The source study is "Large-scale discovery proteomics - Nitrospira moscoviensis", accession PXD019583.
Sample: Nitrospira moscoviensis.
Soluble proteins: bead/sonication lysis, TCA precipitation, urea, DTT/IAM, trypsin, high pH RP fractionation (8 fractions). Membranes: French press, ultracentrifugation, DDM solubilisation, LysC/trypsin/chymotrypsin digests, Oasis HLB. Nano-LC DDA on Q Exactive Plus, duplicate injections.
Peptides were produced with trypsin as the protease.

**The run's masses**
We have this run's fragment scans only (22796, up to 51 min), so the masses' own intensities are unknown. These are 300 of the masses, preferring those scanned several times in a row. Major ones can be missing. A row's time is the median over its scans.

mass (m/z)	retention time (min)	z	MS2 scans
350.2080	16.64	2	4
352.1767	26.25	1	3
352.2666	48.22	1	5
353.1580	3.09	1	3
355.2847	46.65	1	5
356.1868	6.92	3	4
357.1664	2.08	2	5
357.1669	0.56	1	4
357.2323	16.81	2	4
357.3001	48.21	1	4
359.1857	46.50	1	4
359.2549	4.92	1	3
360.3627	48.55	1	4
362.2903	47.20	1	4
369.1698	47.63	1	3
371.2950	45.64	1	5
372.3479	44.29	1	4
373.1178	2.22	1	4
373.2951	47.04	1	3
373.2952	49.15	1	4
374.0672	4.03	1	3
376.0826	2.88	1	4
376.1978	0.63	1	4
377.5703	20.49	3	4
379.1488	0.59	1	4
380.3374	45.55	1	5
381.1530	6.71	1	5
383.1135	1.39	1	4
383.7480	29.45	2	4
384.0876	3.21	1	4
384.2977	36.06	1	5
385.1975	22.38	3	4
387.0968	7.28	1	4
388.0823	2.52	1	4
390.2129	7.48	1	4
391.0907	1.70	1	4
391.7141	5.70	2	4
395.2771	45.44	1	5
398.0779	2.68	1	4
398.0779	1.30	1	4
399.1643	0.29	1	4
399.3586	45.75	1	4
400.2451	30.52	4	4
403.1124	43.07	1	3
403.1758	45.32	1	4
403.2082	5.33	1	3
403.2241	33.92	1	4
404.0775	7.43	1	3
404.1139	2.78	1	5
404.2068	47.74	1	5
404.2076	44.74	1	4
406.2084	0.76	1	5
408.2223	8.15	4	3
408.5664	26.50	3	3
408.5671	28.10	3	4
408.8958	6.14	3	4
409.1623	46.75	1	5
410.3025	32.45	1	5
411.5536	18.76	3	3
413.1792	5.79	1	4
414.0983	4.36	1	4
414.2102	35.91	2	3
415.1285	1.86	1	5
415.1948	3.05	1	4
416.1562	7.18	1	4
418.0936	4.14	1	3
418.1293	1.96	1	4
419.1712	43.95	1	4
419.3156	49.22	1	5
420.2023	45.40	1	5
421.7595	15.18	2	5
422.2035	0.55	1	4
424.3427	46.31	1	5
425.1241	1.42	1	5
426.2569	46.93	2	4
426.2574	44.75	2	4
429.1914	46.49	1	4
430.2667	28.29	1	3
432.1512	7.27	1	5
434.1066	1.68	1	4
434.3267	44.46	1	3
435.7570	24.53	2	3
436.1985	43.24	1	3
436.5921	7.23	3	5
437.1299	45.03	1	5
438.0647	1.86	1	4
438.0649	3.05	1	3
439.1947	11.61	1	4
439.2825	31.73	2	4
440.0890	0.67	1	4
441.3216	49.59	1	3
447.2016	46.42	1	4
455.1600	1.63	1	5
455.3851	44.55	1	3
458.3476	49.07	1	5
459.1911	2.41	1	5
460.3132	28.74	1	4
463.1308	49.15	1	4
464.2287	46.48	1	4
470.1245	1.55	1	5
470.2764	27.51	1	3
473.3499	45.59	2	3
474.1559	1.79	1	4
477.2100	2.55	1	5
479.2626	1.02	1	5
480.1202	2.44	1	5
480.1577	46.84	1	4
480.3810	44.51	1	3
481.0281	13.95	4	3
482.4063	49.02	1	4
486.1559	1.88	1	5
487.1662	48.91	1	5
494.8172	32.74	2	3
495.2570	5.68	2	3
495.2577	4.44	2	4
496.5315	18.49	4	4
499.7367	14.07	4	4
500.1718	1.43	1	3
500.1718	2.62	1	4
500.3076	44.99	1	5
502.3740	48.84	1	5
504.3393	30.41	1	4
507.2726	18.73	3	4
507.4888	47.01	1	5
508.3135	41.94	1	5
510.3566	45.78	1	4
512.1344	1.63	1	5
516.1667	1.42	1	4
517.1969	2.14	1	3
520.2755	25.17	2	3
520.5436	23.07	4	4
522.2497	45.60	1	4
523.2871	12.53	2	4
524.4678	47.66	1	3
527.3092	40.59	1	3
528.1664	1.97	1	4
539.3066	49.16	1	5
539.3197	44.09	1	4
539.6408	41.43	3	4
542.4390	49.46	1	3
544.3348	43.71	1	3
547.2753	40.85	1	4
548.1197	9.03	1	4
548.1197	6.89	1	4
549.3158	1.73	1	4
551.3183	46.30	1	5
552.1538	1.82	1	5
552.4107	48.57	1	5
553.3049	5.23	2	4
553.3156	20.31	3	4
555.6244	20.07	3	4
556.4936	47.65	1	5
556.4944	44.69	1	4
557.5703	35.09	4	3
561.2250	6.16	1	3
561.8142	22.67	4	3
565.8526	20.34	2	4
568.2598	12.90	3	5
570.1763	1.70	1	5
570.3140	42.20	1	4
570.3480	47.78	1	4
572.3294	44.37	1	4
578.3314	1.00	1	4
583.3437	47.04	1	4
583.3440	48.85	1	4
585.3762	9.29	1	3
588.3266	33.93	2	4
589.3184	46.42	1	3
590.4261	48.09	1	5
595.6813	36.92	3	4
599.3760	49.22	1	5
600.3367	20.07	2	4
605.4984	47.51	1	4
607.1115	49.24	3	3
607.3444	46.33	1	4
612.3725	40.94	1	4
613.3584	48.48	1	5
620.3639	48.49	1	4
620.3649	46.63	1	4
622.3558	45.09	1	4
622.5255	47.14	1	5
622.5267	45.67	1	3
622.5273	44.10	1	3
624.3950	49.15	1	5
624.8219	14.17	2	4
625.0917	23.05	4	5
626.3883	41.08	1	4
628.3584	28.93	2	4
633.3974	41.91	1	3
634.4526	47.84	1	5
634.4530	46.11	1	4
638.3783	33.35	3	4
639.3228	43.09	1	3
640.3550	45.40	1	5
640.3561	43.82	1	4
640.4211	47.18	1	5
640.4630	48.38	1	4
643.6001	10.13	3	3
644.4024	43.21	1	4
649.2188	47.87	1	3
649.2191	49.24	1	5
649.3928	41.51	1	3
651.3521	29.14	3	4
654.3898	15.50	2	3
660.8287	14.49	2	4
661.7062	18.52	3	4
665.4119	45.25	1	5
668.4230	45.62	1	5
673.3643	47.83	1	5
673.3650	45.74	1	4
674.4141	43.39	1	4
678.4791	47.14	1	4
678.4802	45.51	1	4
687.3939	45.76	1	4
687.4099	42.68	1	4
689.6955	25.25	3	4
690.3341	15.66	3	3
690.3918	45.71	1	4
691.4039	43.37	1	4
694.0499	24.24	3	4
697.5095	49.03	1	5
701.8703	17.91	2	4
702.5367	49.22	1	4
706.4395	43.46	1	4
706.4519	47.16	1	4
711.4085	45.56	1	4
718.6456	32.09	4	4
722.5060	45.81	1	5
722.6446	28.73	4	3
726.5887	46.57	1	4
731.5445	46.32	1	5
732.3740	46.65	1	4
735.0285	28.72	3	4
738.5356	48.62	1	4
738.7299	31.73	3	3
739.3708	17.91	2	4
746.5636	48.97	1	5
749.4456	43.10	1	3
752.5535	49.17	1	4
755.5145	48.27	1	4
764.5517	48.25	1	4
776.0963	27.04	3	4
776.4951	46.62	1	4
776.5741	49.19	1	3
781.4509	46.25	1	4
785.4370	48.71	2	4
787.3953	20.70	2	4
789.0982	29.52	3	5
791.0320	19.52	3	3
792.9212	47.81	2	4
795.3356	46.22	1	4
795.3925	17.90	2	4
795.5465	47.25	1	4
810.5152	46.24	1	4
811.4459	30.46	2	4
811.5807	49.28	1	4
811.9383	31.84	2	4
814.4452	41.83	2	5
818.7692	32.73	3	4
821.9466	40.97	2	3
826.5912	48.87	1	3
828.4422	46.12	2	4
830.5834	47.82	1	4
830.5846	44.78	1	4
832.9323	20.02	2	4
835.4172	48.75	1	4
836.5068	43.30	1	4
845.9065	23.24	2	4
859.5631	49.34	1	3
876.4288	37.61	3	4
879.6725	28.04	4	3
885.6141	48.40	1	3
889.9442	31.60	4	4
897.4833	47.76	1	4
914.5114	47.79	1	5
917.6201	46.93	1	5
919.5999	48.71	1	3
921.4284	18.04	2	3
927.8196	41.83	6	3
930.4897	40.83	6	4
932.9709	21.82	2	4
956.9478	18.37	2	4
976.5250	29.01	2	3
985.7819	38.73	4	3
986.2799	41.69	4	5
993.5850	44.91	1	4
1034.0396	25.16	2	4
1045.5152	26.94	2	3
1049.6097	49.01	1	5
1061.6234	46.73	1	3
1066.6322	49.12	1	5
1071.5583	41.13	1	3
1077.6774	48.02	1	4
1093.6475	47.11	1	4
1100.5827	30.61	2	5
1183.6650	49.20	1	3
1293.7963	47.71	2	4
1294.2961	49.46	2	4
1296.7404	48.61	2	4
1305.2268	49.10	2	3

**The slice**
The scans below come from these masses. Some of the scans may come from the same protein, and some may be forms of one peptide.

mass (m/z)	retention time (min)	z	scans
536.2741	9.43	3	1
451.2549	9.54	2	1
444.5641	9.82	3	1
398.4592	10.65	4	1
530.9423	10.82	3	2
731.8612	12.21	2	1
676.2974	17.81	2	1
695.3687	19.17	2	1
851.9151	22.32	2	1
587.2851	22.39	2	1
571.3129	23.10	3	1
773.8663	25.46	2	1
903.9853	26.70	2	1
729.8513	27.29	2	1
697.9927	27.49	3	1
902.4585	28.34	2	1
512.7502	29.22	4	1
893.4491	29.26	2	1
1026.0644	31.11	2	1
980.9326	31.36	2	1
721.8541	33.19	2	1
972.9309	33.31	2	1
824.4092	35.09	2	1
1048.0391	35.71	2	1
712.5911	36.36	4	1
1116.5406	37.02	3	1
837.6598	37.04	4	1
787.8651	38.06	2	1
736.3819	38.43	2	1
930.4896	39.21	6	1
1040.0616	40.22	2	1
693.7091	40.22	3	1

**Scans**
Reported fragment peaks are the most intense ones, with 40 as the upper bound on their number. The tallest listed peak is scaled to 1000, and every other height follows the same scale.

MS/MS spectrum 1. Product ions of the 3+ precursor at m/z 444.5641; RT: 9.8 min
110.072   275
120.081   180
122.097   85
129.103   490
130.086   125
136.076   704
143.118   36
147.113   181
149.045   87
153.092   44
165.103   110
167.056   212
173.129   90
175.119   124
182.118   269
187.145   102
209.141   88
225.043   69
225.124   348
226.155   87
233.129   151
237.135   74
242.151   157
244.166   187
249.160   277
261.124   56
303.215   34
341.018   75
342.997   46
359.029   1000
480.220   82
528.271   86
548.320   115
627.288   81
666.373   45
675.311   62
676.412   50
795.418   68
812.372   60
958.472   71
First choice: LYPYEERHPK
Match confidence: 0.98
Source protein: Putative Nitrite oxidoreductase, beta subunit (NITMOv2_4533, A0A0K2GJX9)
Annotation:
110.072	immonium H
129.103	y1-H2O+
130.086	y1-NH3+
136.076	immonium Y
147.113	y1+
226.155	y2-H2O+
244.166	y2+
249.160	a2+
528.271	y8++
666.373	y5+
675.311	int PYEER
795.418	y6+
812.372	int PYEERH
958.472	y7+

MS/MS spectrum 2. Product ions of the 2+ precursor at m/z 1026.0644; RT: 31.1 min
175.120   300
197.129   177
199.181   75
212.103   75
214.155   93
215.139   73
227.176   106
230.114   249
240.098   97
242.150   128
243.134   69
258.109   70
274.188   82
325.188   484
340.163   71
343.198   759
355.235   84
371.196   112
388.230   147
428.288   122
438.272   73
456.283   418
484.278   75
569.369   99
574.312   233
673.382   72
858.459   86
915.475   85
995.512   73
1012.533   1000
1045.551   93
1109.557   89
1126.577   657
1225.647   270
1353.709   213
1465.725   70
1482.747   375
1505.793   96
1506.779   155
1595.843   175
First choice: ITQLIEQVNPGGQVWNVR
Match confidence: 0.90
Source protein: Putative Nitrite oxidoreductase, beta subunit (NITMOv2_4533, A0A0K2GJX9)
Annotation:
175.120	y1+
197.129	b2-H2O+
199.181	int LI-CO
212.103	int NP
214.155	int QL-CO
215.139	b2+
227.176	int LI
230.114	int TQ
240.098	int EQ-H2O
242.150	int QL
243.134	int IE
258.109	int EQ
274.188	y2+
325.188	b3-H2O+
340.163	int PGGQ
343.198	b3+
355.235	int QLI
371.196	int IEQ
388.230	y3+
428.288	a4+
438.272	b4-H2O+
456.283	b4+
484.278	int QLIE
569.369	b5+
574.312	y4+
673.382	y5+
858.459	y7+
915.475	y8+
995.512	y9-NH3+
1012.533	y9+
1109.557	y10-NH3+
1126.577	y10+
1225.647	y11+
1353.709	y12+
1465.725	y13-NH3+
1482.747	y13+
1595.843	y14+

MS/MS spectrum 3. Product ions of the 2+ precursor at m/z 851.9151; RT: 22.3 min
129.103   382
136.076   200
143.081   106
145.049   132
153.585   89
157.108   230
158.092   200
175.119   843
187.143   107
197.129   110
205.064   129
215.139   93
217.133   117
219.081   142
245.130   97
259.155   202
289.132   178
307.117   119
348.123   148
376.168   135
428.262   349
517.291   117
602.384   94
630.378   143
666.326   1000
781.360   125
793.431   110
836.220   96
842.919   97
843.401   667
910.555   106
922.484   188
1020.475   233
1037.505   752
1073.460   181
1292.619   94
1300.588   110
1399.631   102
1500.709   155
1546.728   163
First choice: RFVNIYEDTATSMR
Match confidence: 0.99
Source protein: Putative Nitrite oxidoreductase, beta subunit (NITMOv2_4533, A0A0K2GJX9)
Annotation:
136.076	immonium Y
157.108	y1-H2O+
158.092	y1-NH3+
175.119	y1+
219.081	int SM
289.132	y2-NH3+
376.168	y3-NH3+
517.291	b4+
602.384	a5+
630.378	b5+
666.326	y6+
781.360	y7+
793.431	b6+
842.919	precursor-H2O++
843.401	precursor-NH3++
922.484	b7+
1020.475	b8-NH3+
1037.505	b8+
1073.460	y9+
1292.619	b11-H2O+
1300.588	y11+
1546.728	y13+

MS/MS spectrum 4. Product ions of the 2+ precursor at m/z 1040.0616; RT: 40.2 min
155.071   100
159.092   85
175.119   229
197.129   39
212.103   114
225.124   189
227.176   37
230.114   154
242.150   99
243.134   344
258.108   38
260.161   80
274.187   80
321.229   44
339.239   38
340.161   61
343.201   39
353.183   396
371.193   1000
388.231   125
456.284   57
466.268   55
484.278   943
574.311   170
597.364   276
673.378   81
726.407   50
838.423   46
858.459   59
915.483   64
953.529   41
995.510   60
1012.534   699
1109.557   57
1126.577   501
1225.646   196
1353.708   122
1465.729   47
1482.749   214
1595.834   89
Against scan 2, this peptide measures about 27.99 Da heavier. The peaks in common include that scan's y7+, y8+, y9+, y10+, y11+, y12+, y13+ and y14+. Moved by the same mass: that scan's b2+ to 243.134, b3+ to 371.193, b4+ to 484.278, b5+ to 597.364.
First choice: [Formyl]-ITQLIEQVNPGGQVWNVR
Match confidence: 0.85
Source protein: Putative Nitrite oxidoreductase, beta subunit (NITMOv2_4533, A0A0K2GJX9)
Annotation:
159.092	immonium W
175.119	y1+
212.103	int NP
225.124	b2-H2O+
227.176	int LI
230.114	int TQ
242.150	int QL
243.134	b2+
258.108	int EQ
274.187	y2+
340.161	int PGGQ
343.201	a3+
353.183	b3-H2O+
371.193	b3+
388.231	y3+
456.284	a4+
466.268	b4-H2O+
484.278	b4+
574.311	y4+
597.364	b5+
673.378	y5+
726.407	b6+
858.459	y7+
915.483	y8+
953.529	b8+
995.510	y9-NH3+
1012.534	y9+
1109.557	y10-NH3+
1126.577	y10+
1225.646	y11+
1353.708	y12+
1465.729	y13-NH3+
1482.749	y13+
1595.834	y14+

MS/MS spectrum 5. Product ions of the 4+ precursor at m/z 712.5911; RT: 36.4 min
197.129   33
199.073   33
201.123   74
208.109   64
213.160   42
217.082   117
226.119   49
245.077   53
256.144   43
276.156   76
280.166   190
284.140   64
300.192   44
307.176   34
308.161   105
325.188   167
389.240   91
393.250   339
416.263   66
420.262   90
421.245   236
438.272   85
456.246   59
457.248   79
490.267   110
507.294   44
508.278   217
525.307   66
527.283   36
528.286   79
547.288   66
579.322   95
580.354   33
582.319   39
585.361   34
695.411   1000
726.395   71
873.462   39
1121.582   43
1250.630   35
First choice: DEPWKMTGSSLPEHETFFFYLQR via the M+2 peak
Match confidence: 0.90
Source protein: Putative Nitrite oxidoreductase, beta subunit (NITMOv2_4533, A0A0K2GJX9)
Annotation:
217.082	a2+
245.077	b2+
416.263	y3+
579.322	y4+
726.395	y5+
873.462	y6+
1121.582	y8+
1250.630	y9+

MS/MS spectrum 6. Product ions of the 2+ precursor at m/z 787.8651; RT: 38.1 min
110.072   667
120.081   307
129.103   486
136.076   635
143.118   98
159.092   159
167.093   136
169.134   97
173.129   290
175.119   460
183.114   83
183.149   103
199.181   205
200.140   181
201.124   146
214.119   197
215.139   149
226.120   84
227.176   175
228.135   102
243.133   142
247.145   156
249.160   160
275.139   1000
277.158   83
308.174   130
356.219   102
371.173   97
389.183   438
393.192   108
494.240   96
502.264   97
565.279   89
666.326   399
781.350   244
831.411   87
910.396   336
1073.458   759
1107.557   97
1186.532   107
Relative to scan 3, the neutral mass is about 128.10 Da lighter. The peaks in common include scan 3's y1+, y6+, y7+ and y9+. Shifted by that mass: that scan's b4+ to 389.183 (b3+ here).
First choice: [Formyl]-FVNIYEDTATSMR
Match confidence: 0.80
Source protein: Putative Nitrite oxidoreductase, beta subunit (NITMOv2_4533, A0A0K2GJX9), if the peptide is right
Annotation:
120.081	immonium F
136.076	immonium Y
175.119	y1+
200.140	int NI-CO
214.119	int VN
228.135	int NI
247.145	a2+
275.139	b2+
371.173	b3-H2O+
389.183	b3+
393.192	y3+
494.240	y4+
502.264	b4+
565.279	y5+
666.326	y6+
781.350	y7+
910.396	y8+
1073.458	y9+

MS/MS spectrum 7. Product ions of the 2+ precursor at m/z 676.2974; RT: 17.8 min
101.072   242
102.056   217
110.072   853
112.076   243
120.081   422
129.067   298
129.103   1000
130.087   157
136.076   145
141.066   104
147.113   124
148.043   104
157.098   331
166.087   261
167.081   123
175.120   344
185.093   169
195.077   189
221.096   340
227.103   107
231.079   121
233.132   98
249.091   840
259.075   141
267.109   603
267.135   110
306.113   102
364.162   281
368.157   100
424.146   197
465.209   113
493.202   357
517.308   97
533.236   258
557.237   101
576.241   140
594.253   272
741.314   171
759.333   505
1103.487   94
First choice: M[Oxidation]TGSSLPEHETF
Match confidence: 0.99
Source protein: Putative Nitrite oxidoreductase, beta subunit (NITMOv2_4533, A0A0K2GJX9)
Annotation:
102.056	immonium E
110.072	immonium H
120.081	immonium F
166.087	y1+
185.093	b2-CH4SO+
221.096	a2+
231.079	b2-H2O+
249.091	b2+
267.135	y2+
306.113	b3+
364.162	int PEH
368.157	int HET
493.202	int PEHE
533.236	y4+
594.253	int PEHET
759.333	y6+

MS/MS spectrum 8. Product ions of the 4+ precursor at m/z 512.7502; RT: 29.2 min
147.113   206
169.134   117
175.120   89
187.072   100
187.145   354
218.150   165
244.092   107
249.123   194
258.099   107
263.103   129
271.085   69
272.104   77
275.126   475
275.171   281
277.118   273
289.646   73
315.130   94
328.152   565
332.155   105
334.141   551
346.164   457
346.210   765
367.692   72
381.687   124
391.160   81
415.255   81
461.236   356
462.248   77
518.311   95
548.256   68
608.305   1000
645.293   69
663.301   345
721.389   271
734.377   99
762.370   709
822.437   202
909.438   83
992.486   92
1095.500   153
First choice: HHAPYGVFEGMTIFDAGAK
Match confidence: 0.99
Source protein: Putative Nitrite oxidoreductase, beta subunit (NITMOv2_4533, A0A0K2GJX9)
Annotation:
147.113	y1+
187.072	int EG
218.150	y2+
244.092	int DAG
249.123	int FE-CO
263.103	int FD
275.126	b2+
275.171	y3+
277.118	int FE
315.130	int DAGA
328.152	b3-H2O+
332.155	b6++
334.141	int FEG
346.164	b3+
346.210	y4+
381.687	b7++
391.160	int FDAG
461.236	y5+
548.256	b10++
608.305	y6+
645.293	b6-H2O+
663.301	b6+
721.389	y7+
734.377	a7+
762.370	b7+
822.437	y8+
909.438	b8+
992.486	y10-H2O+
1095.500	b10+

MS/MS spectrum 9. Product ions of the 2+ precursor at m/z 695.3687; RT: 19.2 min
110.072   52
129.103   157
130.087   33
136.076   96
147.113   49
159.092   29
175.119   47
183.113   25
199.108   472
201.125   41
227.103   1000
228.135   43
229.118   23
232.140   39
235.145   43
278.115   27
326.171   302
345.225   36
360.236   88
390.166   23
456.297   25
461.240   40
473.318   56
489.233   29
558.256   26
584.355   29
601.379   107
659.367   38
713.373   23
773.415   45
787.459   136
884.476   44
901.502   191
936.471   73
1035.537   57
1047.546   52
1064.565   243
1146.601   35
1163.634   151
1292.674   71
First choice: PEVYNWQLGRK
Match confidence: 0.99
Source protein: Putative Nitrite oxidoreductase, beta subunit (NITMOv2_4533, A0A0K2GJX9)
Annotation:
129.103	y1-H2O+
130.087	y1-NH3+
136.076	immonium Y
147.113	y1+
159.092	immonium W
199.108	a2+
201.125	int EV-CO
227.103	b2+
229.118	int EV
278.115	int YN
326.171	b3+
360.236	y3+
456.297	y4-NH3+
461.240	a4+
473.318	y4+
489.233	b4+
584.355	y5-NH3+
601.379	y5+
787.459	y6+
884.476	y7-NH3+
901.502	y7+
1047.546	y8-NH3+
1064.565	y8+
1146.601	y9-NH3+
1163.634	y9+
1292.674	y10+

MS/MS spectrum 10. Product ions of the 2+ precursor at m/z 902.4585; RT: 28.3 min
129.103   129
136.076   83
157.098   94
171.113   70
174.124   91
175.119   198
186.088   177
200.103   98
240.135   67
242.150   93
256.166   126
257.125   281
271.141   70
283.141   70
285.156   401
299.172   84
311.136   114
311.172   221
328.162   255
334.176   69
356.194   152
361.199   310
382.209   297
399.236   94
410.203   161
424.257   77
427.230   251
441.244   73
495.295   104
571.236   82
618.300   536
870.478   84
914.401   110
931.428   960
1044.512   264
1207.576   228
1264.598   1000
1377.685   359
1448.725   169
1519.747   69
First choice: VGQAAIGYIPTDQEWR
Match confidence: 0.99
Source protein: Putative Nitrite oxidoreductase, beta subunit (NITMOv2_4533, A0A0K2GJX9)
Annotation:
129.103	a2+
136.076	immonium Y
157.098	b2+
171.113	int IG
175.119	y1+
186.088	int GQ
200.103	int QA
242.150	int AIG
256.166	int AAI
257.125	int GQA
271.141	int QAA
285.156	b3+
328.162	int GQAA
334.176	int IGY
356.194	b4+
361.199	y2+
399.236	a5+
410.203	b5-NH3+
427.230	b5+
571.236	int PTDQE
618.300	y4+
914.401	y7-NH3+
931.428	y7+
1044.512	y8+
1207.576	y9+
1264.598	y10+
1377.685	y11+
1448.725	y12+
1519.747	y13+

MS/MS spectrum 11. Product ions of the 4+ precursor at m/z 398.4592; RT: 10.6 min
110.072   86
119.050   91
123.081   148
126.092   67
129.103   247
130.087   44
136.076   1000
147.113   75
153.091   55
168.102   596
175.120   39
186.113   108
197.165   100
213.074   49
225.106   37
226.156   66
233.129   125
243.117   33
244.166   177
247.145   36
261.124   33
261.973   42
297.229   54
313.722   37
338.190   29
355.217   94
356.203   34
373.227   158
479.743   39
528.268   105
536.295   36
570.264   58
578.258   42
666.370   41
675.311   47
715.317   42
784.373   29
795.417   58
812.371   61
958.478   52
Compared with scan 1, this peptide measures about 259.14 Da heavier. Shared peaks include scan 1's y1+, y2+, y5+, y6+, y7+ and y8++.
First choice: KMLYPYEERHPK
Match confidence: 0.99
Source protein: Putative Nitrite oxidoreductase, beta subunit (NITMOv2_4533, A0A0K2GJX9)
Annotation:
110.072	immonium H
129.103	y1-H2O+
130.087	y1-NH3+
136.076	immonium Y
147.113	y1+
226.156	y2-H2O+
233.129	int YP-CO
243.117	b2-NH3+
244.166	y2+
261.124	int YP
355.217	b3-H2O+
356.203	b3-NH3+
373.227	b3+
479.743	y7++
528.268	y8++
536.295	b4+
578.258	int YEER
666.370	y5+
675.311	int PYEER
795.417	y6+
812.371	int PYEERH
958.478	y7+

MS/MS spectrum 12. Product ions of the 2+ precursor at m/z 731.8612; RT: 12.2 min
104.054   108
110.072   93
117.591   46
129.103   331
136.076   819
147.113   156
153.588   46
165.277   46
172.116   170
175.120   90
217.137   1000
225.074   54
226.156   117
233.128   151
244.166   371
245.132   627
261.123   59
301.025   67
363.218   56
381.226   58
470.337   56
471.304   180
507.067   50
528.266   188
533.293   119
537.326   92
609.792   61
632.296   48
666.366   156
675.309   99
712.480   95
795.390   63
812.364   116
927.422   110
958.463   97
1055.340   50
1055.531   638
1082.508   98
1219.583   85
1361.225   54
Relative to scan 11, the neutral mass is about 128.10 Da lighter. Recurring here: that scan's y1+, y2+, y5+, y7+ and y8++. Shifted by that mass: that scan's b3+ to 245.132 (b2+ here).
First choice: MLYPYEERHPK
Match confidence: 0.99
Source protein: Putative Nitrite oxidoreductase, beta subunit (NITMOv2_4533, A0A0K2GJX9)
Annotation:
104.054	immonium M
110.072	immonium H
129.103	y1-H2O+
136.076	immonium Y
147.113	y1+
217.137	a2+
226.156	y2-H2O+
233.128	int YP-CO
244.166	y2+
245.132	b2+
261.123	int YP
381.226	y3+
528.266	y8++
537.326	y4+
609.792	y9++
666.366	y5+
675.309	int PYEER
812.364	int PYEERH
958.463	y7+
1055.531	y8+
1082.508	b8+

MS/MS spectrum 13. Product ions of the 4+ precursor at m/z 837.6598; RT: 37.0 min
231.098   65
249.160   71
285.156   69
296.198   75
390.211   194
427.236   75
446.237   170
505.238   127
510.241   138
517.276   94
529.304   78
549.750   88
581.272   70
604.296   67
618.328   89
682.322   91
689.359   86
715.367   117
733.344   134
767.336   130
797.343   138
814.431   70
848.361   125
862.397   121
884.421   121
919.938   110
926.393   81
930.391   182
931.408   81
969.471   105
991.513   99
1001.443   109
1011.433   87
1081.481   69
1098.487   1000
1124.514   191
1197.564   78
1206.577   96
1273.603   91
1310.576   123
First choice: VGQAAIGYIPTDQEWRFVNIYEDTATSM[Oxidation]R
Match confidence: 0.90
Source protein: Putative Nitrite oxidoreductase, beta subunit (NITMOv2_4533, A0A0K2GJX9)
Annotation:
285.156	b3+
427.236	b5+
446.237	y4-CH4SO+
510.241	y4+
517.276	y5-CH4SO+
581.272	y5+
682.322	y6+
797.343	y7+
862.397	y8-CH4SO+
926.393	y8+
1081.481	y17++

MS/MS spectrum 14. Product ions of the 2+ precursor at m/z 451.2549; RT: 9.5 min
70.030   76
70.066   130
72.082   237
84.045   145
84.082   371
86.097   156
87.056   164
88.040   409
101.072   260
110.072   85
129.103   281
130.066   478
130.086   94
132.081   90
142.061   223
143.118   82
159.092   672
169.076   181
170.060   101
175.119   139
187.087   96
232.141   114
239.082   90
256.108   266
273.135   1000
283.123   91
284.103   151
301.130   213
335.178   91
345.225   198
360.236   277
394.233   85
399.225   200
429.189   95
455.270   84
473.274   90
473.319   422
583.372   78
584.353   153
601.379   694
Against scan 9, this peptide measures about 488.23 Da lighter. Recurring here: that scan's y3+, y4+ and y5+.
First choice: NWQLGRK
Match confidence: 0.98
Source protein: Putative Nitrite oxidoreductase, beta subunit (NITMOv2_4533, A0A0K2GJX9)
Annotation:
84.045	immonium Q-NH3
84.082	immonium K-NH3
86.097	immonium L/I
87.056	a1+
101.072	immonium Q
129.103	y1-H2O+
130.086	y1-NH3+
159.092	immonium W
273.135	a2+
283.123	b2-H2O+
284.103	b2-NH3+
301.130	b2+
360.236	y3+
394.233	y6++
429.189	b3+
455.270	int QLGR
473.319	y4+
584.353	y5-NH3+
601.379	y5+

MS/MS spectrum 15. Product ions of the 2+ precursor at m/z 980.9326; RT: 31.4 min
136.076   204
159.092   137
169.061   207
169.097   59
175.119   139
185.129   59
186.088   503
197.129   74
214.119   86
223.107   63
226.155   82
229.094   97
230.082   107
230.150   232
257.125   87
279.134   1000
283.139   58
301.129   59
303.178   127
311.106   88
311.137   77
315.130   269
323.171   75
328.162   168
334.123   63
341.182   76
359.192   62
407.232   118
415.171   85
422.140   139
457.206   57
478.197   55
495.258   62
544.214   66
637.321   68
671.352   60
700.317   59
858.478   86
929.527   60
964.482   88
First choice: GQEYM[Oxidation]WWNNVETKPY
Match confidence: 0.95
Source protein: Putative Nitrite oxidoreductase, beta subunit (NITMOv2_4533, A0A0K2GJX9)
Annotation:
136.076	immonium Y
159.092	immonium W
169.061	b2-NH3+
186.088	b2+
214.119	int NV
226.155	int KP
229.094	int NN
230.150	int TK
279.134	y2+
301.129	int WN
311.106	int YM[Oxidation]
315.130	b3+
328.162	int NNV
334.123	int M[Oxidation]W
341.182	int ETK-H2O
359.192	int ETK
407.232	y3+
415.171	int WNN
457.206	int NNVE
478.197	b4+
637.321	y5+
964.482	y8+

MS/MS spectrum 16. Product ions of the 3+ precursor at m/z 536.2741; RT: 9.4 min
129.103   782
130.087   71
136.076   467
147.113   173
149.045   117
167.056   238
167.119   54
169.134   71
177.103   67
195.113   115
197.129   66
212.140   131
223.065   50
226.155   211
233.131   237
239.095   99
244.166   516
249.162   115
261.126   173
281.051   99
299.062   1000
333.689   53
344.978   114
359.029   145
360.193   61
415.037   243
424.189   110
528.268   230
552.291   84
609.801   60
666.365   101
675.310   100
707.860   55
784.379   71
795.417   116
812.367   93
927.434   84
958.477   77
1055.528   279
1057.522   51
Compared with scan 11, this peptide measures about 15.99 Da heavier. Recurring here: scan 11's y1+, y2+, y5+, y6+, y7+ and y8++. Shifted by that mass: scan 11's b4+ to 552.291.
First choice: KM[Oxidation]LYPYEERHPK
Match confidence: 0.99
Source protein: Putative Nitrite oxidoreductase, beta subunit (NITMOv2_4533, A0A0K2GJX9)
Annotation:
129.103	y1-H2O+
130.087	y1-NH3+
136.076	immonium Y
147.113	y1+
195.113	b3++
212.140	b2-CH4SO+
226.155	y2-H2O+
244.166	y2+
333.689	y5++
424.189	int M[Oxidation]LY
528.268	y8++
552.291	b4+
609.801	y9++
666.365	y5+
675.310	int PYEER
795.417	y6+
812.367	int PYEERH
958.477	y7+
1055.528	y8+

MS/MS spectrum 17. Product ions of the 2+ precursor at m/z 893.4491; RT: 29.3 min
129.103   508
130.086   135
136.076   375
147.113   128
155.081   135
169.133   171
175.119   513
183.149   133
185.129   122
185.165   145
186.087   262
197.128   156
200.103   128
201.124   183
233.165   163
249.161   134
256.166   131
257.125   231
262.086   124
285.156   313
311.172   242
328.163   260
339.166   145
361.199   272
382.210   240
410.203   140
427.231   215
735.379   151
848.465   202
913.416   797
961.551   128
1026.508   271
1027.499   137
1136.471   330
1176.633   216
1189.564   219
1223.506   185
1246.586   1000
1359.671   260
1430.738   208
Against scan 10, this peptide measures about 18.02 Da lighter. The peaks in common include scan 10's b3+, b5+, y1+ and y2+. Moved by the same mass: that scan's y7+ to 913.416, y8+ to 1026.508, y9+ to 1189.564, y10+ to 1246.586, y11+ to 1359.671.
First choice: VGQAAIGYIPTD[Dehydrated]QEWR
Match confidence: 0.50
Other candidates: VGQAAIGYIPT[Dehydrated]DQEWR, 0.25; VGQAAIGYIPTDQE[Dehydrated]WR, 0.10
These differ only in where the modification sits.
Source protein: Putative Nitrite oxidoreductase, beta subunit (NITMOv2_4533, A0A0K2GJX9)
Annotation (top candidate):
129.103	a2+
136.076	immonium Y
175.119	y1+
185.129	int AI
186.087	int GQ
200.103	int QA
256.166	int AAI
257.125	int GQA
285.156	b3+
328.163	int GQAA
339.166	b4-NH3+
361.199	y2+
410.203	b5-NH3+
427.231	b5+
913.416	y7+
1026.508	y8+
1189.564	y9+
1246.586	y10+
1359.671	y11+

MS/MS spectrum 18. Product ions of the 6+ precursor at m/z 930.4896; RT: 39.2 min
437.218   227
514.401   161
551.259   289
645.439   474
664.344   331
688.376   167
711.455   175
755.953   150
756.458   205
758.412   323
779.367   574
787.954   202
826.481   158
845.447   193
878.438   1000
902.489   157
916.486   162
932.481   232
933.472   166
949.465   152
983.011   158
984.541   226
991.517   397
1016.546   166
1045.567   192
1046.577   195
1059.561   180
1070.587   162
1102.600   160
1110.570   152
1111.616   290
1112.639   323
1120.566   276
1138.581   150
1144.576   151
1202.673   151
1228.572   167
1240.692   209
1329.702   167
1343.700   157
First choice: none found

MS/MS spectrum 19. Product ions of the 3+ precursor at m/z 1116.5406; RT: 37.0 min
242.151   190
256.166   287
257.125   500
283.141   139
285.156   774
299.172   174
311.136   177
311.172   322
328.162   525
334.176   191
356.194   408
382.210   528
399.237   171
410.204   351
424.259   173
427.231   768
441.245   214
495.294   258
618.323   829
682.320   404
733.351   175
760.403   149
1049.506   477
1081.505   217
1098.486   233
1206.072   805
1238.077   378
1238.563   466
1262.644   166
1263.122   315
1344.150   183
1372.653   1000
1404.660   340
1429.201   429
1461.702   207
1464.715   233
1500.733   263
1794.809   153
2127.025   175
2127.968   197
Same neutral mass as scan 13, in a different charge state and at about the same time. The peaks in common include scan 13's b3+, b5+, y6+ and y17++.
First choice: VGQAAIGYIPTDQEWRFVNIYEDTATSM[Oxidation]R
Match confidence: 0.90
Source protein: Putative Nitrite oxidoreductase, beta subunit (NITMOv2_4533, A0A0K2GJX9)
Annotation:
242.151	int AIG
256.166	int AAI
257.125	int GQA
285.156	b3+
328.162	int GQAA
334.176	int IGY
356.194	b4+
399.237	a5+
410.204	b5-NH3+
427.231	b5+
618.323	y6-CH4SO+
682.320	y6+
733.351	y7-CH4SO+
760.403	b8+
1049.506	y17-CH4SO++
1081.505	y17++
1206.072	y20-CH4SO++
1238.077	y20++
1372.653	y23-CH4SO++
1404.660	y23++
1461.702	b26-NH3++

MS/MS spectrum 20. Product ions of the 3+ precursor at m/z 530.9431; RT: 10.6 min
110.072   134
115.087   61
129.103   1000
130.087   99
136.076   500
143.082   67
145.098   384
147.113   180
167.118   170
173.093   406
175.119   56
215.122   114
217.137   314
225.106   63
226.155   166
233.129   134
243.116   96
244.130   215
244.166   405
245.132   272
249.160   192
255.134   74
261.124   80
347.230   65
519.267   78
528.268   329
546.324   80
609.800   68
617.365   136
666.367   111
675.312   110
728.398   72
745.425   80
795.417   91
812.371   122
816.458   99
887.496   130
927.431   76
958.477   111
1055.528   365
Same neutral mass as scan 11, in a different charge state and at about the same time. The peaks in common include that scan's y1+, y2+, y5+, y6+, y7+ and y8++.
First choice: KMLYPYEERHPK
Match confidence: 0.99
Source protein: Putative Nitrite oxidoreductase, beta subunit (NITMOv2_4533, A0A0K2GJX9)
Annotation:
110.072	immonium H
129.103	y1-H2O+
130.087	y1-NH3+
136.076	immonium Y
147.113	y1+
226.155	y2-H2O+
243.116	b2-NH3+
244.166	y2+
519.267	b4-NH3+
528.268	y8++
609.800	y9++
666.367	y5+
675.312	int PYEER
795.417	y6+
812.371	int PYEERH
958.477	y7+
1055.528	y8+
Looks chimeric with: TAAAQAAQSLK, charge 2, m/z 530.29; its peaks: b2+ 173.093, b3+ 244.130, y3+ 347.230, y5+ 546.324, y6+ 617.365, y7+ 745.425, y8+ 816.458, y9+ 887.496

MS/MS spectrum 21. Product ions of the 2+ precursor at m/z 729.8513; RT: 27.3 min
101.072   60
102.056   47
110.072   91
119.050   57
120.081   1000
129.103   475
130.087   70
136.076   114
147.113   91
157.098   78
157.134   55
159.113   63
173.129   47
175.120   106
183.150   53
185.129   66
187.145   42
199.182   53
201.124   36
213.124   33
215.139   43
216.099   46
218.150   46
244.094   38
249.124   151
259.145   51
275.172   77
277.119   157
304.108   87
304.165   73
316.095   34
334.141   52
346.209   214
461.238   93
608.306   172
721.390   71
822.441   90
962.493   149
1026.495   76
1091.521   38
Relative to scan 8, this peptide measures about 589.28 Da lighter. The peaks in common include that scan's y1+, y2+, y3+, y4+, y5+, y6+, y7+ and y8+.
First choice: GVFEGM[Oxidation]TIFDAGAK
Match confidence: 0.99
Source protein: Putative Nitrite oxidoreductase, beta subunit (NITMOv2_4533, A0A0K2GJX9)
Annotation:
102.056	immonium E
120.081	immonium F
129.103	a2+
130.087	y1-NH3+
147.113	y1+
157.098	b2+
187.145	int TI-CO
201.124	y2-NH3+
215.139	int TI
218.150	y2+
244.094	int DAG
249.124	int FE-CO
275.172	y3+
277.119	int FE
304.165	b3+
334.141	int FEG
346.209	y4+
461.238	y5+
608.306	y6+
721.390	y7+
822.441	y8+
962.493	y10-CH4SO+
1026.495	y10+

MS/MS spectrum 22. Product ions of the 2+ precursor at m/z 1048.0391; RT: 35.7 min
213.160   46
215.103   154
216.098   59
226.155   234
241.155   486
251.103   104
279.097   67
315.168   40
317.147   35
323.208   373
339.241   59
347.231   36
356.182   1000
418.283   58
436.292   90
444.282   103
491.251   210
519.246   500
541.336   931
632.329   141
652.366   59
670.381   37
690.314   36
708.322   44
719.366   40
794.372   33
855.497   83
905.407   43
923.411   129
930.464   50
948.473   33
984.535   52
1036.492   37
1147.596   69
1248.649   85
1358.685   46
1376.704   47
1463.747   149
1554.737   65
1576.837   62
First choice: no confident match

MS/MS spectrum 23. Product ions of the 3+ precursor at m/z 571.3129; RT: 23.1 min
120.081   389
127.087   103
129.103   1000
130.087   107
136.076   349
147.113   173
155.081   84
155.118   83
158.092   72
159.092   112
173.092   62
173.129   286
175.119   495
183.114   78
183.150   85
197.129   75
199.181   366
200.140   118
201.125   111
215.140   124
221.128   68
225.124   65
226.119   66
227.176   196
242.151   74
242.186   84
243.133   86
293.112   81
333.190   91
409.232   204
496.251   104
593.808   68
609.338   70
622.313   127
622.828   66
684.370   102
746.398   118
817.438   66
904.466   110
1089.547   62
First choice: LLEIGPGQSAHLYTGR
Match confidence: 0.99
Source protein: Mechanosensitive ion channel family protein (NITMOv2_4803, A0A0K2GJQ5)
Annotation:
136.076	immonium Y
158.092	y1-NH3+
175.119	y1+
199.181	a2+
227.176	b2+
333.190	y3+
496.251	y4+
593.808	y11++
609.338	y5+
622.313	y12++
746.398	y6+
817.438	y7+
904.466	y8+
1089.547	y10+

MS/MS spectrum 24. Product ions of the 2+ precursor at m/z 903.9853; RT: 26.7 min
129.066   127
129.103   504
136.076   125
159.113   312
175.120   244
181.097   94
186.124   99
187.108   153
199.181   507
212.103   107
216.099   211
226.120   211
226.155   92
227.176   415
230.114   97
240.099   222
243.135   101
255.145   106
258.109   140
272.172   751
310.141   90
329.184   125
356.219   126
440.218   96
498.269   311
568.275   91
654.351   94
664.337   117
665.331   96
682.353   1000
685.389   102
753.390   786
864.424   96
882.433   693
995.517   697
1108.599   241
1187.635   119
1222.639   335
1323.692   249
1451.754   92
First choice: LLEQTNLLEAPSPEPR
Match confidence: 0.99
Source protein: Mechanosensitive ion channel family protein (NITMOv2_4803, A0A0K2GJQ5)
Annotation:
175.120	y1+
199.181	a2+
212.103	int QT-H2O
216.099	int TN
227.176	b2+
230.114	int QT
240.099	int EQ-H2O
243.135	int LE
255.145	y2-NH3+
258.109	int EQ
272.172	y2+
329.184	int TNL
356.219	b3+
498.269	y4+
568.275	y5-NH3+
664.337	y6-H2O+
665.331	y6-NH3+
682.353	y6+
753.390	y7+
864.424	y8-H2O+
882.433	y8+
995.517	y9+
1108.599	y10+
1222.639	y11+
1323.692	y12+
1451.754	y13+

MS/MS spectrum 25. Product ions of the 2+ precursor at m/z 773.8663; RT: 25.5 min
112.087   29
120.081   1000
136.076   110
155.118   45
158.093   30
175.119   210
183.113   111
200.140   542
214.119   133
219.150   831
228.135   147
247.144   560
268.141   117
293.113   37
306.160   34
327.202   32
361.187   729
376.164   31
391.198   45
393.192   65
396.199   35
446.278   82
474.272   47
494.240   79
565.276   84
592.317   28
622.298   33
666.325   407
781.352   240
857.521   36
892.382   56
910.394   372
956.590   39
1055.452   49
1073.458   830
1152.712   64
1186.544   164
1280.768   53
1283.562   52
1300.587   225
Compared with scan 3, the neutral mass is about 156.10 Da lighter. The peaks in common include that scan's y1+, y6+, y7+, y9+ and y11+. Moved by the same mass: that scan's b4+ to 361.187 (b3+ here), b5+ to 474.272 (b4+ here).
First choice: FVNIYEDTATSMR
Match confidence: 0.99
Source protein: Putative Nitrite oxidoreductase, beta subunit (NITMOv2_4533, A0A0K2GJX9)
Annotation:
112.087	immonium R-NH3
120.081	immonium F
136.076	immonium Y
158.093	y1-NH3+
175.119	y1+
200.140	int NI-CO
214.119	int VN
219.150	a2+
228.135	int NI
247.144	b2+
293.113	int YE
306.160	y2+
327.202	int VNI
361.187	b3+
376.164	y3-NH3+
391.198	int NIY
393.192	y3+
446.278	a4+
474.272	b4+
494.240	y4+
565.276	y5+
666.325	y6+
781.352	y7+
892.382	y8-H2O+
910.394	y8+
1055.452	y9-H2O+
1073.458	y9+
1186.544	y10+
1283.562	y11-NH3+
1300.587	y11+

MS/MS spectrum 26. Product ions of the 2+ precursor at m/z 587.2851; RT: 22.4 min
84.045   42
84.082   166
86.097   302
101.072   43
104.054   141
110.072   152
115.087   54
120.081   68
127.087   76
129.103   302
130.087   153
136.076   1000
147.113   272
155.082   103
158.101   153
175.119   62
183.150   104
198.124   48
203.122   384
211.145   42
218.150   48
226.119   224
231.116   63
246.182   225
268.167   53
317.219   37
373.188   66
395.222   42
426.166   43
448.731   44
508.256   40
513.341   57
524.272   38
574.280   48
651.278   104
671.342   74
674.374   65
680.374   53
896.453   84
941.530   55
First choice: GGYPQFYDVK
Match confidence: 0.99
Source protein: Putative Nitrite oxidoreductase, beta subunit (NITMOv2_4533, A0A0K2GJX9)
Annotation:
84.045	immonium Q-NH3
84.082	immonium K-NH3
101.072	immonium Q
120.081	immonium F
129.103	y1-H2O+
130.087	y1-NH3+
136.076	immonium Y
147.113	y1+
246.182	y2+
373.188	int PQF
426.166	int FYD
448.731	y7++
524.272	y4+
651.278	int PQFYD
671.342	y5+
896.453	y7+

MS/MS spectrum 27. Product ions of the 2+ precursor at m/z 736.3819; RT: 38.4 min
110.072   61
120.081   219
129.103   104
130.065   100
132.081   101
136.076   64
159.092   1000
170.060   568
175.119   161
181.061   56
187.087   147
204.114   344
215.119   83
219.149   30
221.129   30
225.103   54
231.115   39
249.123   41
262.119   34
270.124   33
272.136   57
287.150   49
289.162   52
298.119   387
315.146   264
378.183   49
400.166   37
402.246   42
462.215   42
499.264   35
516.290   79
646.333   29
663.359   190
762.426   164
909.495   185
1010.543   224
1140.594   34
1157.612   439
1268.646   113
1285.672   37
First choice: WQFTFVFNINR
Match confidence: 0.99
Source protein: Putative Nitrite oxidoreductase, beta subunit (NITMOv2_4533, A0A0K2GJX9)
Annotation:
120.081	immonium F
159.092	immonium W
175.119	y1+
221.129	int FT-CO
231.115	int FT-H2O
249.123	int FT
262.119	int FN
272.136	y2-NH3+
287.150	a2+
289.162	y2+
298.119	b2-NH3+
315.146	b2+
402.246	y3+
462.215	b3+
499.264	y4-NH3+
516.290	y4+
646.333	y5-NH3+
663.359	y5+
762.426	y6+
909.495	y7+
1010.543	y8+
1140.594	y9-NH3+
1157.612	y9+
1268.646	y10-NH3+
1285.672	y10+

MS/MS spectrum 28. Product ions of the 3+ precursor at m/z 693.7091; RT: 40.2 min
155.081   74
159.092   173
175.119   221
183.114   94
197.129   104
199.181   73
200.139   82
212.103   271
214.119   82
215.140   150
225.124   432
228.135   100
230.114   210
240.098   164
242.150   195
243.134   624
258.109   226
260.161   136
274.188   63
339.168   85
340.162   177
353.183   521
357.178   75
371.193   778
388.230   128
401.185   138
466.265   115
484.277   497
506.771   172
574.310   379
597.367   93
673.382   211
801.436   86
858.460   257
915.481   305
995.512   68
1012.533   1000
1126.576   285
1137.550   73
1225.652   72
Same neutral mass as scan 4, in a different charge state and at about the same time. The peaks in common include that scan's y3+, y4+, y5+, y7+, y8+, y9+, y10+ and y11+.
First choice: [Formyl]-ITQLIEQVNPGGQVWNVR
Match confidence: 0.90
Source protein: Putative Nitrite oxidoreductase, beta subunit (NITMOv2_4533, A0A0K2GJX9)
Annotation:
155.081	int PG
159.092	immonium W
175.119	y1+
200.139	int QV-CO
212.103	int NP
214.119	int VN
215.140	a2+
225.124	b2-H2O+
228.135	int QV
230.114	int TQ
240.098	int EQ-H2O
242.150	int QL
243.134	b2+
258.109	int EQ
274.188	y2+
339.168	int EQV-H2O
340.162	int PGGQ
353.183	b3-H2O+
357.178	int EQV
371.193	b3+
388.230	y3+
466.265	b4-H2O+
484.277	b4+
506.771	y9++
574.310	y4+
597.367	b5+
673.382	y5+
801.436	y6+
858.460	y7+
915.481	y8+
995.512	y9-NH3+
1012.533	y9+
1126.576	y10+
1225.652	y11+

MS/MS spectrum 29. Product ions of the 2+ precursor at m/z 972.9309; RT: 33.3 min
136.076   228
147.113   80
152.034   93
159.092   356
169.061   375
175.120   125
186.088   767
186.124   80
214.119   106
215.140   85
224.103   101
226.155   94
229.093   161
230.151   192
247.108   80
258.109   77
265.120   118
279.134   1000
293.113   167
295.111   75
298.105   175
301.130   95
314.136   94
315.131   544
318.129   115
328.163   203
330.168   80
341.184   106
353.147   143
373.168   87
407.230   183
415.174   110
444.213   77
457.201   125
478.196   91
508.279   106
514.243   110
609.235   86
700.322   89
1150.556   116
Against scan 15, this peptide measures about 16.00 Da lighter. Recurring here: that scan's b2+, b3+, b4+, y2+ and y3+.
First choice: GQEYMWWNNVETKPY
Match confidence: 0.99
Source protein: Putative Nitrite oxidoreductase, beta subunit (NITMOv2_4533, A0A0K2GJX9)
Annotation:
136.076	immonium Y
159.092	immonium W
169.061	b2-NH3+
186.088	b2+
186.124	int NV-CO
214.119	int NV
226.155	int KP
229.093	int NN
230.151	int TK
258.109	int QE
265.120	int EY-CO
279.134	y2+
293.113	int EY
295.111	int YM
298.105	b3-NH3+
301.130	int WN
315.131	b3+
318.129	int MW
328.163	int NNV
330.168	int VET
373.168	int WW
407.230	y3+
415.174	int WNN
444.213	int NVET
478.196	b4+
508.279	y4+
514.243	int WNNV
609.235	b5+
1150.556	y9+

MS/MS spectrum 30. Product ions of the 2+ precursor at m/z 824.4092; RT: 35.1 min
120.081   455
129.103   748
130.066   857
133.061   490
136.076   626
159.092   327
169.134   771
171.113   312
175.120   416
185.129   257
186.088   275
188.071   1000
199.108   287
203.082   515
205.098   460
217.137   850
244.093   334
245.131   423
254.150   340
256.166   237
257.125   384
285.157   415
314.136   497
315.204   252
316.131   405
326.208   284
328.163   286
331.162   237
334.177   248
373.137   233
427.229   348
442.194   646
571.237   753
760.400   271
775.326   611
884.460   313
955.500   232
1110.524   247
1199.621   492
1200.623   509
Against scan 10, this peptide measures about 156.10 Da lighter. Shared peaks include scan 10's b3+ and b5+. Shifted by that mass: that scan's y2+ to 205.098 (y1+ here), y7+ to 775.326 (y6+ here).
First choice: VGQAAIGYIPTDQEW
Match confidence: 0.90
Source protein: Putative Nitrite oxidoreductase, beta subunit (NITMOv2_4533, A0A0K2GJX9)
Annotation:
129.103	a2+
136.076	immonium Y
159.092	immonium W
205.098	y1+
256.166	int AAI
257.125	int GQA
285.157	b3+
314.136	int PTD
316.131	y2-H2O+
328.163	int GQAA
334.177	int IGY
373.137	int DQE
427.229	b5+
442.194	int PTDQ
571.237	int PTDQE
760.400	b8+
775.326	y6+

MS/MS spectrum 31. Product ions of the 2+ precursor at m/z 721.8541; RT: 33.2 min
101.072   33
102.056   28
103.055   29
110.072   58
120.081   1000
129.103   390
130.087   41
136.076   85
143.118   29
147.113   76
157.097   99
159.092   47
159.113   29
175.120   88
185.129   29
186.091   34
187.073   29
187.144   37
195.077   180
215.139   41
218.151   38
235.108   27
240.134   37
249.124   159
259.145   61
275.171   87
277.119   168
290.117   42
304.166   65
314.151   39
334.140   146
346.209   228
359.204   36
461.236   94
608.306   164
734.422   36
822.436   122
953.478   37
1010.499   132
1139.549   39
Compared with scan 21, the neutral mass is about 15.99 Da lighter. Shared peaks include scan 21's b3+, y1+, y2+, y3+, y4+, y5+, y6+ and y8+. Shifted by that mass: scan 21's y10+ to 1010.499.
First choice: GVFEGMTIFDAGAK
Match confidence: 0.99
Source protein: Putative Nitrite oxidoreductase, beta subunit (NITMOv2_4533, A0A0K2GJX9)
Annotation:
102.056	immonium E
120.081	immonium F
129.103	a2+
130.087	y1-NH3+
147.113	y1+
157.097	b2+
187.073	int EG
187.144	int TI-CO
215.139	int TI
218.151	y2+
249.124	int FE-CO
275.171	y3+
277.119	int FE
290.117	int GMT
304.166	b3+
334.140	int FEG
346.209	y4+
461.236	y5+
608.306	y6+
822.436	y8+
953.478	y9+
1010.499	y10+
1139.549	y11+

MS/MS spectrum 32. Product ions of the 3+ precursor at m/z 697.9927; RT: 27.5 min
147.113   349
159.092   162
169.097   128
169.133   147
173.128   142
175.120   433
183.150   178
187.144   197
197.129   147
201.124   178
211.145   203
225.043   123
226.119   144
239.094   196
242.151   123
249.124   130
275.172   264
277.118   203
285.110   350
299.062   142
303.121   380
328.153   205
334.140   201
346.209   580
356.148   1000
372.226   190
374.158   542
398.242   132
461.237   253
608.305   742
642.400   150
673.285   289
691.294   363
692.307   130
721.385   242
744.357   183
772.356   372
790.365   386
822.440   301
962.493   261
Relative to scan 8, the neutral mass is about 43.98 Da heavier. Recurring here: that scan's y1+, y3+, y4+, y5+, y6+, y7+ and y8+.
First choice: [Formyl]-HHAPYGVFEGM[Oxidation]TIFDAGAK
Match confidence: 0.90
Source protein: Putative Nitrite oxidoreductase, beta subunit (NITMOv2_4533, A0A0K2GJX9)
Annotation:
147.113	y1+
169.097	int AP
201.124	y2-NH3+
249.124	int FE-CO
275.172	y3+
277.118	int FE
285.110	b2-H2O+
303.121	b2+
334.140	int FEG
346.209	y4+
356.148	b3-H2O+
374.158	b3+
461.237	y5+
608.305	y6+
673.285	b6-H2O+
691.294	b6+
721.385	y7+
772.356	b7-H2O+
790.365	b7+
822.440	y8+
962.493	y10-CH4SO+

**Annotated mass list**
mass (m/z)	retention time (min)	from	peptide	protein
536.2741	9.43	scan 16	KM[Oxidation]LYPYEERHPK	Putative Nitrite oxidoreductase, beta subunit (A0A0K2GJX9)
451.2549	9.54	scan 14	NWQLGRK	Putative Nitrite oxidoreductase, beta subunit (A0A0K2GJX9)
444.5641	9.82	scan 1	LYPYEERHPK	Putative Nitrite oxidoreductase, beta subunit (A0A0K2GJX9)
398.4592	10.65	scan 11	KMLYPYEERHPK	Putative Nitrite oxidoreductase, beta subunit (A0A0K2GJX9)
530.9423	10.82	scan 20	KMLYPYEERHPK	Putative Nitrite oxidoreductase, beta subunit (A0A0K2GJX9)
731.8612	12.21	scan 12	MLYPYEERHPK	Putative Nitrite oxidoreductase, beta subunit (A0A0K2GJX9)
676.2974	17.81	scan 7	M[Oxidation]TGSSLPEHETF	Putative Nitrite oxidoreductase, beta subunit (A0A0K2GJX9)
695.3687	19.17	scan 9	PEVYNWQLGRK	Putative Nitrite oxidoreductase, beta subunit (A0A0K2GJX9)
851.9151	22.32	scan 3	RFVNIYEDTATSMR	Putative Nitrite oxidoreductase, beta subunit (A0A0K2GJX9)
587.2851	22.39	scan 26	GGYPQFYDVK	Putative Nitrite oxidoreductase, beta subunit (A0A0K2GJX9)
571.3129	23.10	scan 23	LLEIGPGQSAHLYTGR	Mechanosensitive ion channel family protein (A0A0K2GJQ5)
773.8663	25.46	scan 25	FVNIYEDTATSMR	Putative Nitrite oxidoreductase, beta subunit (A0A0K2GJX9)
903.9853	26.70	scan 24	LLEQTNLLEAPSPEPR	Mechanosensitive ion channel family protein (A0A0K2GJQ5)
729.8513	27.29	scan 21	GVFEGM[Oxidation]TIFDAGAK	Putative Nitrite oxidoreductase, beta subunit (A0A0K2GJX9)
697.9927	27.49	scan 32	[Formyl]-HHAPYGVFEGM[Oxidation]TIFDAGAK	Putative Nitrite oxidoreductase, beta subunit (A0A0K2GJX9)
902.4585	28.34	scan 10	VGQAAIGYIPTDQEWR	Putative Nitrite oxidoreductase, beta subunit (A0A0K2GJX9)
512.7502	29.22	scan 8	HHAPYGVFEGMTIFDAGAK	Putative Nitrite oxidoreductase, beta subunit (A0A0K2GJX9)
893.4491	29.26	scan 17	VGQAAIGYIPTD[Dehydrated]QEWR (site uncertain)	Putative Nitrite oxidoreductase, beta subunit (A0A0K2GJX9)
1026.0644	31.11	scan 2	ITQLIEQVNPGGQVWNVR	Putative Nitrite oxidoreductase, beta subunit (A0A0K2GJX9)
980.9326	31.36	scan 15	GQEYM[Oxidation]WWNNVETKPY	Putative Nitrite oxidoreductase, beta subunit (A0A0K2GJX9)
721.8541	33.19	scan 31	GVFEGMTIFDAGAK	Putative Nitrite oxidoreductase, beta subunit (A0A0K2GJX9)
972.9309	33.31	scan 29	GQEYMWWNNVETKPY	Putative Nitrite oxidoreductase, beta subunit (A0A0K2GJX9)
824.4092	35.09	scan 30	VGQAAIGYIPTDQEW	Putative Nitrite oxidoreductase, beta subunit (A0A0K2GJX9)
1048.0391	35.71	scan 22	not assigned	-
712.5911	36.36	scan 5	DEPWKMTGSSLPEHETFFFYLQR via the M+2 peak	Putative Nitrite oxidoreductase, beta subunit (A0A0K2GJX9)
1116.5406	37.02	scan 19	VGQAAIGYIPTDQEWRFVNIYEDTATSM[Oxidation]R	Putative Nitrite oxidoreductase, beta subunit (A0A0K2GJX9)
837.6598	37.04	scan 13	VGQAAIGYIPTDQEWRFVNIYEDTATSM[Oxidation]R	Putative Nitrite oxidoreductase, beta subunit (A0A0K2GJX9)
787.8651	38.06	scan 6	[Formyl]-FVNIYEDTATSMR (uncertain)	Putative Nitrite oxidoreductase, beta subunit (A0A0K2GJX9), if the peptide is right
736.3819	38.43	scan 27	WQFTFVFNINR	Putative Nitrite oxidoreductase, beta subunit (A0A0K2GJX9)
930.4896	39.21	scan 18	not assigned	-
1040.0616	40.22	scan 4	[Formyl]-ITQLIEQVNPGGQVWNVR	Putative Nitrite oxidoreductase, beta subunit (A0A0K2GJX9)
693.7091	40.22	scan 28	[Formyl]-ITQLIEQVNPGGQVWNVR	Putative Nitrite oxidoreductase, beta subunit (A0A0K2GJX9)

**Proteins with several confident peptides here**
- Scans 1, 2, 3, 4, 5, 7, 8, 9, 10, 11, 12, 13, 14, 15, 16, 17, 19, 20, 21, 25, 26, 27, 28, 29, 30, 31 and 32: 18 peptides of Putative Nitrite oxidoreductase, beta subunit (NITMOv2_4533, A0A0K2GJX9). These scans cover residues 2-34, 54-96, 101-148 and 162-184 of its 429 residues. Scan 6 may belong here too.
- Scans 23 and 24: 2 peptides of Mechanosensitive ion channel family protein (NITMOv2_4803, A0A0K2GJQ5). These scans cover residues 145-160 and 226-241 of its 285 residues.